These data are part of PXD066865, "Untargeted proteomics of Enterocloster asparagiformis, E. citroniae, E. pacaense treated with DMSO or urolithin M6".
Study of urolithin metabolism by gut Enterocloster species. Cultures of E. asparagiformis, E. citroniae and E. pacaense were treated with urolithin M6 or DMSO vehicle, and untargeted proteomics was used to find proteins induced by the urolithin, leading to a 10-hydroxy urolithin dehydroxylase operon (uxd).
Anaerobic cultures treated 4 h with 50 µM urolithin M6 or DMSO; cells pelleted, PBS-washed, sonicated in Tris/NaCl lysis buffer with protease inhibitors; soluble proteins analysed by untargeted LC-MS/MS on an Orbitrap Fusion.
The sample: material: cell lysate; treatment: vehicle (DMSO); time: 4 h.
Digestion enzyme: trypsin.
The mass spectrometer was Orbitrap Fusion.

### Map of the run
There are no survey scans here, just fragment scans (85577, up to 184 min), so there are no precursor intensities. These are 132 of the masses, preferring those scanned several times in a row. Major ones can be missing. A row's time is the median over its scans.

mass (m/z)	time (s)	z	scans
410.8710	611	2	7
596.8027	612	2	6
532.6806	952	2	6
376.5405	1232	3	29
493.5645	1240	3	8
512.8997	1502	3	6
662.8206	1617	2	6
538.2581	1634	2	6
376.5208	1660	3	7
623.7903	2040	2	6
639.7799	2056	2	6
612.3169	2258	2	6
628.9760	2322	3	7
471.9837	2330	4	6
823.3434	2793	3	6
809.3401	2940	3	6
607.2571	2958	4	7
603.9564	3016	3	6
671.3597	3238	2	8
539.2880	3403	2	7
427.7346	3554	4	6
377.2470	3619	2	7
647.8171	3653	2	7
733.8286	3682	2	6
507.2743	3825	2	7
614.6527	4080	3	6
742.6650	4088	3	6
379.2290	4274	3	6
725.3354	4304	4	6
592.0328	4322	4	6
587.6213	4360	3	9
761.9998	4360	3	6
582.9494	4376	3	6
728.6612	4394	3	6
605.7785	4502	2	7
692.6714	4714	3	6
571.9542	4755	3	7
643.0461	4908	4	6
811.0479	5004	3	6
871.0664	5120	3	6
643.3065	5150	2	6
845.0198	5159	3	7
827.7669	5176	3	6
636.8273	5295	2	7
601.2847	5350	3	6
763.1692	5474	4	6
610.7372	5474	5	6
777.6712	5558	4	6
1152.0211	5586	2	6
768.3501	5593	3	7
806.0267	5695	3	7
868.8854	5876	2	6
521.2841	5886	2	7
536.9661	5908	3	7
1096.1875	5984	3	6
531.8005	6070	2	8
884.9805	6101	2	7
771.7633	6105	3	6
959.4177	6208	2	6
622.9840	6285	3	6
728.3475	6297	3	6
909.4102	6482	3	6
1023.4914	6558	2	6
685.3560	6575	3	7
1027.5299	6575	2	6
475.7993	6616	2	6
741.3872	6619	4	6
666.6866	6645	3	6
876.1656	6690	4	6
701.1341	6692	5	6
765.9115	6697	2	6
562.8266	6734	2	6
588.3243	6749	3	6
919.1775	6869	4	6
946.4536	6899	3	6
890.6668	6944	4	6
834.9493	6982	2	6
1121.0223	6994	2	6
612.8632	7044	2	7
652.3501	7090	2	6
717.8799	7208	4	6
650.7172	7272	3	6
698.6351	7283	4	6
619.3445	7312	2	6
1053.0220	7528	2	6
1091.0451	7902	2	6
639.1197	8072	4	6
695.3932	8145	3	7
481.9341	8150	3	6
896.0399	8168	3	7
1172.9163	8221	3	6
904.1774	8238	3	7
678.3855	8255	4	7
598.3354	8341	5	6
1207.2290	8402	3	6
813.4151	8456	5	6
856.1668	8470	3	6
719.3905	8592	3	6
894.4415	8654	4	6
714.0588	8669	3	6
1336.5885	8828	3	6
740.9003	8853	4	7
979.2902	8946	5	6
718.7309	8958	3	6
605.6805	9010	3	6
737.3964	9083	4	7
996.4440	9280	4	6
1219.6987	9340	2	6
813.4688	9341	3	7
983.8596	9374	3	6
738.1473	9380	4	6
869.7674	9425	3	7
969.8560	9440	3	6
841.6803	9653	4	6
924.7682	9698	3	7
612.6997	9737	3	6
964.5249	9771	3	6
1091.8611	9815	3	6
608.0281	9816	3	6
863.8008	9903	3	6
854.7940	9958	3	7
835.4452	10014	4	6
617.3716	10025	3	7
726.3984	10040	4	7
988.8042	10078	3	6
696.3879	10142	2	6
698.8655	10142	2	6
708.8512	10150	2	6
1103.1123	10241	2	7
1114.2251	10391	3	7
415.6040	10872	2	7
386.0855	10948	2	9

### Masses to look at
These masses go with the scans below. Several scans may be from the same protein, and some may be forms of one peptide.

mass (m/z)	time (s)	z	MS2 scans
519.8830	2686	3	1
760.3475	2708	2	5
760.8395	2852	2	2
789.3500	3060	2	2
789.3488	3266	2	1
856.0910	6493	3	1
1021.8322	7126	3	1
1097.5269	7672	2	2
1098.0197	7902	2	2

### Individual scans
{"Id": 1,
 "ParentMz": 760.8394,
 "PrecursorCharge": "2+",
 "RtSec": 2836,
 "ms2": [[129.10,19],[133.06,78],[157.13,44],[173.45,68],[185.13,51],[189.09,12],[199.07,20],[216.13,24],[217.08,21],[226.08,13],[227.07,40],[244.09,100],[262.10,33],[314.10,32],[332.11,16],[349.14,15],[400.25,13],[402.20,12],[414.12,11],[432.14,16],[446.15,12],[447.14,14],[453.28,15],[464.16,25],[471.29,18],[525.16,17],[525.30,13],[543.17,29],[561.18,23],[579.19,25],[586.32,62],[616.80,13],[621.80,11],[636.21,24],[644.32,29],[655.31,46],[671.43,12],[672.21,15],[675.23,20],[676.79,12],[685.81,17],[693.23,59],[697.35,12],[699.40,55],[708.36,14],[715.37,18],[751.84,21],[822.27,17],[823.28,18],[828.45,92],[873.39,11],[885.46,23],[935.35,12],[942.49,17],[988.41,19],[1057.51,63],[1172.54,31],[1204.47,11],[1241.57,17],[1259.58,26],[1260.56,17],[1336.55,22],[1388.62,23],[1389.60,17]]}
Marked peaks:
y1 +N: 133.06
y2 +E: 262.10
y3 +S: 349.14
y4 +N[Deamidated]: 464.16
y5 +D: 579.19
y6 +G: 636.21
y7 +G: 693.23
y8 +E: 822.27
y9 +L: 935.35
y13: 1336.55
b2 +IA: 185.13
b4 +SK: 400.25
b5 +A: 471.29
b6 +D: 586.32
b7 +L: 699.40
b8 +E: 828.45
b9 +G: 885.46
b10 +G: 942.49
b11 +D: 1057.51
b12 +N[Deamidated]: 1172.54
b13 +S: 1259.58
b14 +E: 1388.62
y2-H2O: 244.09
y3-NH3: 332.11
y4-H2O: 446.15
y4-NH3: 447.14
y5-H2O: 561.18
y7-H2O: 675.23
b5-H2O: 453.28
b13-H2O: 1241.57
b14-H2O++: 685.81
a2: 157.13
prec-H2O++: 751.84
int SE-CO: 189.09
int SE-H2O: 199.07
int SK: 216.13
int SE: 217.08
int SKAD: 402.20
Proposed peptides: {"IASKADLEGGDN[Deamidated]SEN": "99%"}
Protein: a variant or close relative of Large ribosomal subunit protein uL16 (rplP, A0A3E2V8F7, Enterocloster citroniae)

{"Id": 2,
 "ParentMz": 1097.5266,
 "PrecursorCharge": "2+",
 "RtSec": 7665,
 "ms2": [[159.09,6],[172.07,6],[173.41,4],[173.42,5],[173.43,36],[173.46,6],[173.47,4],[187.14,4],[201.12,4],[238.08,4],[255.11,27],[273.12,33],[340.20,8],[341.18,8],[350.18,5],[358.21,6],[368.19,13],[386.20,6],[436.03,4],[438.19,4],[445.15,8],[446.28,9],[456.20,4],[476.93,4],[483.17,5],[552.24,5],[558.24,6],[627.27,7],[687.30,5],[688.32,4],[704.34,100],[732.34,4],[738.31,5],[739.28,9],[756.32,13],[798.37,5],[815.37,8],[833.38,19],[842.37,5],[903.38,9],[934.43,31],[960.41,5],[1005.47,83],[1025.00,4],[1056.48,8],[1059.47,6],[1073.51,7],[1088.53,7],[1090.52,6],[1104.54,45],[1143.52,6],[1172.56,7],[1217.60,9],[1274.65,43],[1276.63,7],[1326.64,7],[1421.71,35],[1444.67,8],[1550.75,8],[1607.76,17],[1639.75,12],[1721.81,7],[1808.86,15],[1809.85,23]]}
Marked peaks:
y3 +WIK: 446.28
y5 +PC[+58.0055]: 704.34
y6 +E: 833.38
y7 +T: 934.43
y8 +A: 1005.47
y9 +V: 1104.54
y11 +GL: 1274.65
y12 +F: 1421.71
y13 +E: 1550.75
y14 +G: 1607.76
y15 +N: 1721.81
y16 +S: 1808.86
b2 +GN: 172.07
b3 +T: 273.12
b4 +I: 386.20
b11: 1090.52
y6-H2O: 815.37
b3-H2O: 255.11
b4-H2O: 368.19
b7-NH3: 627.27
b8-NH3: 756.32
b9-NH3: 903.38
b10-NH3: 960.41
b12-NH3: 1172.56
a4: 358.21
prec-H2O++: 1088.53
int IS: 201.12
int PC[+58.0055]W: 445.15
int PC[+58.0055]WI: 558.24
immonium W: 159.09
y16 isotope: 1809.85
Proposed peptides: {"GNTISNGEFGLVATEPC[+58.0055]WIK": "90%"}
Protein: a variant or close relative of Large ribosomal subunit protein uL16 (rplP, A0A3E2V8F7, Enterocloster citroniae)

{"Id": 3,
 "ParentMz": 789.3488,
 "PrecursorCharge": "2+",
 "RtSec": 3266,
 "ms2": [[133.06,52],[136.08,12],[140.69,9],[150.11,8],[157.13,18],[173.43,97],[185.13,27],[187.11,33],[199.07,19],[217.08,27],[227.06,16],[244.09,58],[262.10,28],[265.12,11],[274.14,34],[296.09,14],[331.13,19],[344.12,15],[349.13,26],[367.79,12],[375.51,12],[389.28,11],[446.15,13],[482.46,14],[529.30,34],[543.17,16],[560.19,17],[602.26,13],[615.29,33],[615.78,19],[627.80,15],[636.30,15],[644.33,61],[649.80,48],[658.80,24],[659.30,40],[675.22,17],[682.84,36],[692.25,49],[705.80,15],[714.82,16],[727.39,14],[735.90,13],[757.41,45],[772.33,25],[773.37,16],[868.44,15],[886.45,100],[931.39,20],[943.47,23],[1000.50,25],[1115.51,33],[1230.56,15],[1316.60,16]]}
Compared with scan 1, this peptide measures about 57.02 Da heavier. The peaks in common include scan 1's b2, y1, y2 and y3. Shifted by that mass: that scan's b13 to 1316.60.
Marked peaks:
y1 +N: 133.06
y2 +E: 262.10
y3 +S: 349.13
y7: 692.25
b2 +IA: 185.13
b5 +SK[Carboxymethyl]A: 529.30
b6 +D: 644.33
b7 +L: 757.41
b8 +E: 886.45
b9 +G: 943.47
b10 +G: 1000.50
b11 +D: 1115.51
b12++ +N: 615.29
b13 +S: 1316.60
b13++: 658.80
y2-H2O: 244.09
y3-H2O: 331.13
y4-NH3: 446.15
y5-H2O: 560.19
y7-NH3: 675.22
b8-H2O: 868.44
b13-H2O++: 649.80
a2: 157.13
int SE-H2O: 199.07
int SE: 217.08
int SK[Carboxymethyl]: 274.14
int GGDN: 344.12
Proposed peptides: {"IASK[Carboxymethyl]ADLEGGDNSEN": "70%"}
Protein: a variant or close relative of Large ribosomal subunit protein uL16 (rplP, A0A3E2V8F7, Enterocloster citroniae), if the peptide is right

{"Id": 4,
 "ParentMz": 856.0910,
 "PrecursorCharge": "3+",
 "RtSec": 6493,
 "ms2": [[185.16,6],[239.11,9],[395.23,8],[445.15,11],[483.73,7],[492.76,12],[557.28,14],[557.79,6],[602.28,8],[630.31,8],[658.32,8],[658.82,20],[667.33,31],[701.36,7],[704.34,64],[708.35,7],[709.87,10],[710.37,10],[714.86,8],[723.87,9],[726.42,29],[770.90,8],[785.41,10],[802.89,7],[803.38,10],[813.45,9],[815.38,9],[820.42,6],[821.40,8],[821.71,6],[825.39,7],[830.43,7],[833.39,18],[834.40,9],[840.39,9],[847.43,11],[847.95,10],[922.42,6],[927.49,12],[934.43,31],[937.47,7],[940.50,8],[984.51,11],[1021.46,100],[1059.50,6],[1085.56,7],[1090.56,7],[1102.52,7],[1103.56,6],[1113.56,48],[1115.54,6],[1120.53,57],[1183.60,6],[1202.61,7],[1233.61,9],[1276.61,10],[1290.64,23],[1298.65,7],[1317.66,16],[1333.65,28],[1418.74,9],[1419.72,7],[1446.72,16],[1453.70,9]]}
Marked peaks:
y5: 704.34
y6 +E: 833.39
y7 +T: 934.43
y8 +S: 1021.46
y9 +V: 1120.53
y10 +L: 1233.61
y11 +G: 1290.64
y12 +Y: 1453.70
b7: 726.42
b8 +S: 813.45
b9 +N: 927.49
b10 +G: 984.51
b10++: 492.76
b11 +E: 1113.56
b11++: 557.28
b12 +Y: 1276.61
b13 +G: 1333.65
b13++: 667.33
b14 +L: 1446.72
b14++: 723.87
y6-H2O: 815.38
y9-H2O: 1102.52
b12-NH3++: 630.31
b13-H2O++: 658.32
b13-NH3++: 658.82
b14-H2O++: 714.86
a11: 1085.56
a14: 1418.74
int PC[+58.0055]W: 445.15
Proposed peptides: {"ALRGNTISNGEYGLVSTEPC[+58.0055]WIK": "90%"}
Protein: Large ribosomal subunit protein uL16 (rplP, A0A3E2V8F7, Enterocloster citroniae)

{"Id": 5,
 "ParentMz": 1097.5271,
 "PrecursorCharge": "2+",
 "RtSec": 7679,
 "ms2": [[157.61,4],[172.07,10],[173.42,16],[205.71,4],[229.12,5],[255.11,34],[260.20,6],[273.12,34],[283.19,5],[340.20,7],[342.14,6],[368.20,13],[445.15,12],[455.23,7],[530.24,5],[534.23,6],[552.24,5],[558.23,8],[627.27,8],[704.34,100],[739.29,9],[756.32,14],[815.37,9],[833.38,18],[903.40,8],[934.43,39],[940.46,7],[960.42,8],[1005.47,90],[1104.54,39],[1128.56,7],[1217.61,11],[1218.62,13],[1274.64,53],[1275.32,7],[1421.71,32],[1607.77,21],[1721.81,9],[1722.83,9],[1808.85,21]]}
The same precursor as scan 2 and at about the same time. The peaks in common include that scan's y7, y8, y9, y11, y12, y14, y15 and y16.
Marked peaks:
y2 +IK: 260.20
y5 +PC[+58.0055]W: 704.34
y6 +E: 833.38
y7 +T: 934.43
y8 +A: 1005.47
y9 +V: 1104.54
y10 +L: 1217.61
y11 +G: 1274.64
y12 +F: 1421.71
y14 +GE: 1607.77
y15 +N: 1721.81
y16 +S: 1808.85
b2 +GN: 172.07
b3 +T: 273.12
y6-H2O: 815.37
b3-H2O: 255.11
b4-H2O: 368.20
b7-NH3: 627.27
b8-NH3: 756.32
int PC[+58.0055]W: 445.15
int PC[+58.0055]WI: 558.23
y10 isotope: 1218.62
Proposed peptides: {"GNTISNGEFGLVATEPC[+58.0055]WIK": "90%"}
Protein: a variant or close relative of Large ribosomal subunit protein uL16 (rplP, A0A3E2V8F7, Enterocloster citroniae)

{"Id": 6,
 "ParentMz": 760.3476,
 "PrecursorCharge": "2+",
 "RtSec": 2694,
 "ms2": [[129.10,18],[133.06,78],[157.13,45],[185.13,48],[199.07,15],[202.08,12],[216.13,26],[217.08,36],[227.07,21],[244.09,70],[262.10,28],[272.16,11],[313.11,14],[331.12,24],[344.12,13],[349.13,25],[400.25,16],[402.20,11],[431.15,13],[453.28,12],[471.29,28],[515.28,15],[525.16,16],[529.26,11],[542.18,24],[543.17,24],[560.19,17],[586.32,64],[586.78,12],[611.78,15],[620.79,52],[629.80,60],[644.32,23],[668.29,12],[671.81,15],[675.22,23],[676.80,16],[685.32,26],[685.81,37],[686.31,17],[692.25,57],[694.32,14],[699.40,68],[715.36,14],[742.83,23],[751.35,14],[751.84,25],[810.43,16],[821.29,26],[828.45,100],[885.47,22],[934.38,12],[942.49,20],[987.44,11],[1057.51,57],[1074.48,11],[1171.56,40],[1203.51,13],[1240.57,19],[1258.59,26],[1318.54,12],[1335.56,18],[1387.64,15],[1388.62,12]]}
Relative to scan 1, the neutral mass is about 0.98 Da lighter. Recurring here: that scan's b7, b8, b9, b10, b11, y1, y2 and y3. Moved by the same mass: that scan's b12 to 1171.56, b13 to 1258.59, b14 to 1387.64, y7 to 692.25, y8 to 821.29.
Marked peaks:
y1 +N: 133.06
y2 +E: 262.10
y3 +S: 349.13
y7: 692.25
y8 +E: 821.29
y9 +L: 934.38
y13: 1335.56
y13++: 668.29
b2 +IA: 185.13
b3 +S: 272.16
b4 +K: 400.25
b5 +A: 471.29
b6 +D: 586.32
b7 +L: 699.40
b8 +E: 828.45
b9 +G: 885.47
b10 +G: 942.49
b11 +D: 1057.51
b11++: 529.26
b12 +N: 1171.56
b13 +S: 1258.59
b13++: 629.80
b14 +E: 1387.64
b14++: 694.32
y2-H2O: 244.09
y3-H2O: 331.12
y5-H2O: 560.19
y7-NH3: 675.22
y13-NH3: 1318.54
b5-H2O: 453.28
b8-H2O: 810.43
b13-H2O: 1240.57
b13-H2O++: 620.79
b14-H2O++: 685.32
b14-NH3++: 685.81
a2: 157.13
prec-H2O++: 751.35
prec-NH3++: 751.84
int SE-H2O: 199.07
int NS: 202.08
int SK: 216.13
int SE: 217.08
int GGDN: 344.12
int SKAD: 402.20
Proposed peptides: {"IASKADLEGGDNSEN": "99%"}
Protein: a variant or close relative of Large ribosomal subunit protein uL16 (rplP, A0A3E2V8F7, Enterocloster citroniae)

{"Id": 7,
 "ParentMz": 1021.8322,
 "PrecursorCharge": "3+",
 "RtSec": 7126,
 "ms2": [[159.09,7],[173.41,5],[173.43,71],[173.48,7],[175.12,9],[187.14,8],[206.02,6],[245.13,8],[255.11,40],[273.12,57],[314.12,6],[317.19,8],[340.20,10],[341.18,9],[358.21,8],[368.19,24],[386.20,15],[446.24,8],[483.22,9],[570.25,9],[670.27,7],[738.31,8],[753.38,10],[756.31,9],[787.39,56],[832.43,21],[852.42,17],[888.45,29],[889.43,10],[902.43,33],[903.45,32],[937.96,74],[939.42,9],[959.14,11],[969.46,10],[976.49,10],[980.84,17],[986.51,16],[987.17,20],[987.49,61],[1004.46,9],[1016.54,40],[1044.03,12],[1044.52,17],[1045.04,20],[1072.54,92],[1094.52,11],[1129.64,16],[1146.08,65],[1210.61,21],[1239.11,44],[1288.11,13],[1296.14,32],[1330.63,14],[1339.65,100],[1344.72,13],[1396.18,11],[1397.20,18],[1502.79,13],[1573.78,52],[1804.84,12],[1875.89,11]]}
Against scan 5, this peptide measures about 869.44 Da heavier. The peaks in common include that scan's b3. Moved by the same mass: scan 5's y2 to 1129.64 (y10 here), y5 to 1573.78 (y13 here).
Marked peaks:
y1 +R: 175.12
y3 +AA: 317.19
y4 +E: 446.24
y8: 888.45
y9 +K: 1016.54
y10 +I: 1129.64
y13 +PC[+58.0055]W: 1573.78
y13++: 787.39
y15++ +TE: 902.43
y16++ +A: 937.96
y17++ +V: 987.49
y18++ +L: 1044.03
y19++ +G: 1072.54
y20++ +F: 1146.08
y21++ +E: 1210.61
y22++ +G: 1239.11
y23++ +N: 1296.14
y24++ +S: 1339.65
y25++ +I: 1396.18
b3 +GNT: 273.12
b4 +I: 386.20
y24-H2O++: 1330.63
b3-H2O: 255.11
b4-H2O: 368.19
b6-NH3: 570.25
b8-NH3: 756.31
a3: 245.13
immonium W: 159.09
y18++ isotope: 1044.52
Proposed peptides: {"GNTISNGEFGLVATEPC[+58.0055]WIKSNQIEAAR": "90%"}
Protein: a variant or close relative of Large ribosomal subunit protein uL16 (rplP, A0A3E2V8F7, Enterocloster citroniae)

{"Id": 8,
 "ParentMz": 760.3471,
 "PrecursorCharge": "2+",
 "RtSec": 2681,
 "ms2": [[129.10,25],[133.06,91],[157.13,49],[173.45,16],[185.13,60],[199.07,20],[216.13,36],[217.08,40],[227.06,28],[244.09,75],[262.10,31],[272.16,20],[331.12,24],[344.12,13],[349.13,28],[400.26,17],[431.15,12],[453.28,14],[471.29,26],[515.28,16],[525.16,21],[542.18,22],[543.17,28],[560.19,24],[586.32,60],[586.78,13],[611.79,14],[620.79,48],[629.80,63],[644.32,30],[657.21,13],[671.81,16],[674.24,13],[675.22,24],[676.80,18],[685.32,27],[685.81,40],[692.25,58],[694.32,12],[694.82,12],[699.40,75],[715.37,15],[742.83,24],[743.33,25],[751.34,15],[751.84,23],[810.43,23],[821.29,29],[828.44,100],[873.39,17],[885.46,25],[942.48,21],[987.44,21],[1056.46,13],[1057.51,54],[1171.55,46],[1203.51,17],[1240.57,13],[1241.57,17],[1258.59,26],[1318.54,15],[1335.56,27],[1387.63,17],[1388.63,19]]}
Same precursor as scan 6 and at about the same time. Recurring here: that scan's b14, b14++, y1, y2, y3, y7, y8 and y13.
Marked peaks:
y1 +N: 133.06
y2 +E: 262.10
y3 +S: 349.13
y7: 692.25
y8 +E: 821.29
y13: 1335.56
b2 +IA: 185.13
b3 +S: 272.16
b4 +K: 400.26
b5 +A: 471.29
b6 +D: 586.32
b7 +L: 699.40
b8 +E: 828.44
b9 +G: 885.46
b10 +G: 942.48
b11 +D: 1057.51
b12 +N: 1171.55
b13 +S: 1258.59
b13++: 629.80
b14 +E: 1387.63
b14++: 694.32
y2-H2O: 244.09
y3-H2O: 331.12
y5-H2O: 560.19
y7-H2O: 674.24
y7-NH3: 675.22
y13-NH3: 1318.54
b5-H2O: 453.28
b8-H2O: 810.43
b13-H2O: 1240.57
b13-H2O++: 620.79
b14-H2O++: 685.32
b14-NH3++: 685.81
a2: 157.13
prec-H2O++: 751.34
int SE-H2O: 199.07
int SK: 216.13
int SE: 217.08
int GGDN: 344.12
b14++ isotope: 694.82
prec-H2O++ isotope: 751.84
b13-H2O isotope: 1241.57
b14 isotope: 1388.63
Proposed peptides: {"IASKADLEGGDNSEN": "99%"}
Protein: a variant or close relative of Large ribosomal subunit protein uL16 (rplP, A0A3E2V8F7, Enterocloster citroniae)

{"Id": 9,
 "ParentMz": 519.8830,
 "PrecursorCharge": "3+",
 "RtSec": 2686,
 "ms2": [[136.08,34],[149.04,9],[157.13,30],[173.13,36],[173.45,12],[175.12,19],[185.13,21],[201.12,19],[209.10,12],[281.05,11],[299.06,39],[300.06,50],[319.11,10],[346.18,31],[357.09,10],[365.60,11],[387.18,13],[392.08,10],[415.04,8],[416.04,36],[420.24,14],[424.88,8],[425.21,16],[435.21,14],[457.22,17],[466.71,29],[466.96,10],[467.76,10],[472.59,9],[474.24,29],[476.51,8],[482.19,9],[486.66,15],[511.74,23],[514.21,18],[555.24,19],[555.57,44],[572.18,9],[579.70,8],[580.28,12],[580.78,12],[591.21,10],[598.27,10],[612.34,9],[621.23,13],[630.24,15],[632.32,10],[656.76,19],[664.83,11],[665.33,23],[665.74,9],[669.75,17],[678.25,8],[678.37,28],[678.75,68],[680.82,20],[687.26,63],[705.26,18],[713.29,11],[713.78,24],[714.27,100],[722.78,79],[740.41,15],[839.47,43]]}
Marked peaks: nothing assigned
Proposed peptides: no confident match

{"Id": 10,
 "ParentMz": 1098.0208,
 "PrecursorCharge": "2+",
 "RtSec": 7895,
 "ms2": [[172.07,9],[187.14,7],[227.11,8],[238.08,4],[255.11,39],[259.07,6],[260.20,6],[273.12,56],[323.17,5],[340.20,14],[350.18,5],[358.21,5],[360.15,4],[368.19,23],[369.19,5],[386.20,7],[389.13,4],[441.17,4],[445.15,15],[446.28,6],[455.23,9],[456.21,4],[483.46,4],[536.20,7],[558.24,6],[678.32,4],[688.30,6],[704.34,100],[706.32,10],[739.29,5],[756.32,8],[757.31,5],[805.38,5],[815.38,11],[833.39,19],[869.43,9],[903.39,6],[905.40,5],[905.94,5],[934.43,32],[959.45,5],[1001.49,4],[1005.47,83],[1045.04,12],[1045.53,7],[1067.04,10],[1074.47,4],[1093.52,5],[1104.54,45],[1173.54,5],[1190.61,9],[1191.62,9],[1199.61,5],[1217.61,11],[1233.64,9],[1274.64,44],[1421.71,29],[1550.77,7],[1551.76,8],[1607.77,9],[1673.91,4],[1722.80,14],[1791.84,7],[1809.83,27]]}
Relative to scan 5, the neutral mass is about 0.99 Da heavier. Shared peaks include that scan's y6, y7, y8, y9, y10, y11, y12 and y14. Moved by the same mass: scan 5's y15 to 1722.80, y16 to 1809.83.
Marked peaks:
y2 +IK: 260.20
y3 +W: 446.28
y5 +PC[+58.0055]: 704.34
y6 +E: 833.39
y7 +T: 934.43
y8 +A: 1005.47
y9 +V: 1104.54
y10 +L: 1217.61
y11 +G: 1274.64
y12 +F: 1421.71
y13 +E: 1550.77
y14 +G: 1607.77
y15 +N[+0.9840]: 1722.80
y16 +S: 1809.83
b2 +GN: 172.07
b3 +T: 273.12
b4 +I: 386.20
y6-H2O: 815.38
y10-H2O: 1199.61
b3-H2O: 255.11
b4-H2O: 368.19
b5-H2O: 455.23
b5-NH3: 456.21
b8-H2O: 756.32
b9-H2O: 903.39
b11-NH3: 1074.47
b12-NH3: 1173.54
a4: 358.21
int PC[+58.0055]: 259.07
int SN[+0.9840]GE: 389.13
int PC[+58.0055]W: 445.15
Proposed peptides: {"GNTISN[+0.9840]GEFGLVATEPC[+58.0055]WIK": "90%"}
Protein: a variant or close relative of Large ribosomal subunit protein uL16 (rplP, A0A3E2V8F7, Enterocloster citroniae)

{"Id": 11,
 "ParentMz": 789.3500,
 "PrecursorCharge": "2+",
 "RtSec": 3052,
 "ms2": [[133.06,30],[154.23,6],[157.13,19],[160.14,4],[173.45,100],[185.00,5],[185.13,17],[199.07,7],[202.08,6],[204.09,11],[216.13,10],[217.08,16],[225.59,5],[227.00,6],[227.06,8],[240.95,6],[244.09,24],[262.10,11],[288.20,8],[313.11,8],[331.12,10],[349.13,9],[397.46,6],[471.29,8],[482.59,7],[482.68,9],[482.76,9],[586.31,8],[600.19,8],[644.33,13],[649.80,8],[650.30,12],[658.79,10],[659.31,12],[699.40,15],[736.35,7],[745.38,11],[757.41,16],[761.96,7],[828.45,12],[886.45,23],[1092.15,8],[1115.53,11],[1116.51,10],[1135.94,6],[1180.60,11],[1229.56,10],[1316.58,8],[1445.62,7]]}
Marked peaks:
y1 +N: 133.06
y2 +E: 262.10
y3 +S: 349.13
b2 +IA: 185.13
b6: 644.33
b7 +L: 757.41
b8 +E: 886.45
b11 +GGD: 1115.53
b12 +N: 1229.56
b13 +S: 1316.58
b13++: 658.79
b14 +E: 1445.62
y2-H2O: 244.09
y3-H2O: 331.12
b13-H2O++: 649.80
a2: 157.13
Proposed peptides: {"IASK[Carboxymethyl]ADLEGGDNSEN": "40%"}
Protein: a variant or close relative of Large ribosomal subunit protein uL16 (rplP, A0A3E2V8F7, Enterocloster citroniae), if the peptide is right

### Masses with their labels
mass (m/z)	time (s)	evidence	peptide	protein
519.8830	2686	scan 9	not assigned	-
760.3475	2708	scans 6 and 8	IASKADLEGGDNSEN	a variant or close relative of rplP
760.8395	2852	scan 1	IASKADLEGGDN[Deamidated]SEN	a variant or close relative of rplP
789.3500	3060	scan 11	IASK[Carboxymethyl]ADLEGGDNSEN (only a guess)	a variant or close relative of rplP, if the peptide is right
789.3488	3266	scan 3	IASK[Carboxymethyl]ADLEGGDNSEN (uncertain)	a variant or close relative of rplP, if the peptide is right
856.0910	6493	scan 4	ALRGNTISNGEYGLVSTEPC[+58.0055]WIK	rplP
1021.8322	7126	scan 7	GNTISNGEFGLVATEPC[+58.0055]WIKSNQIEAAR	a variant or close relative of rplP
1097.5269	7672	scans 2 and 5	GNTISNGEFGLVATEPC[+58.0055]WIK	a variant or close relative of rplP
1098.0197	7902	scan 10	GNTISN[+0.9840]GEFGLVATEPC[+58.0055]WIK	a variant or close relative of rplP

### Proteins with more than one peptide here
- Scans 1, 2, 4, 5, 6, 7, 8 and 10: 4 peptides of Large ribosomal subunit protein uL16 (rplP, A0A3E2V8F7, Enterocloster citroniae) or of its close relatives. Scans 3 and 11 may belong here too.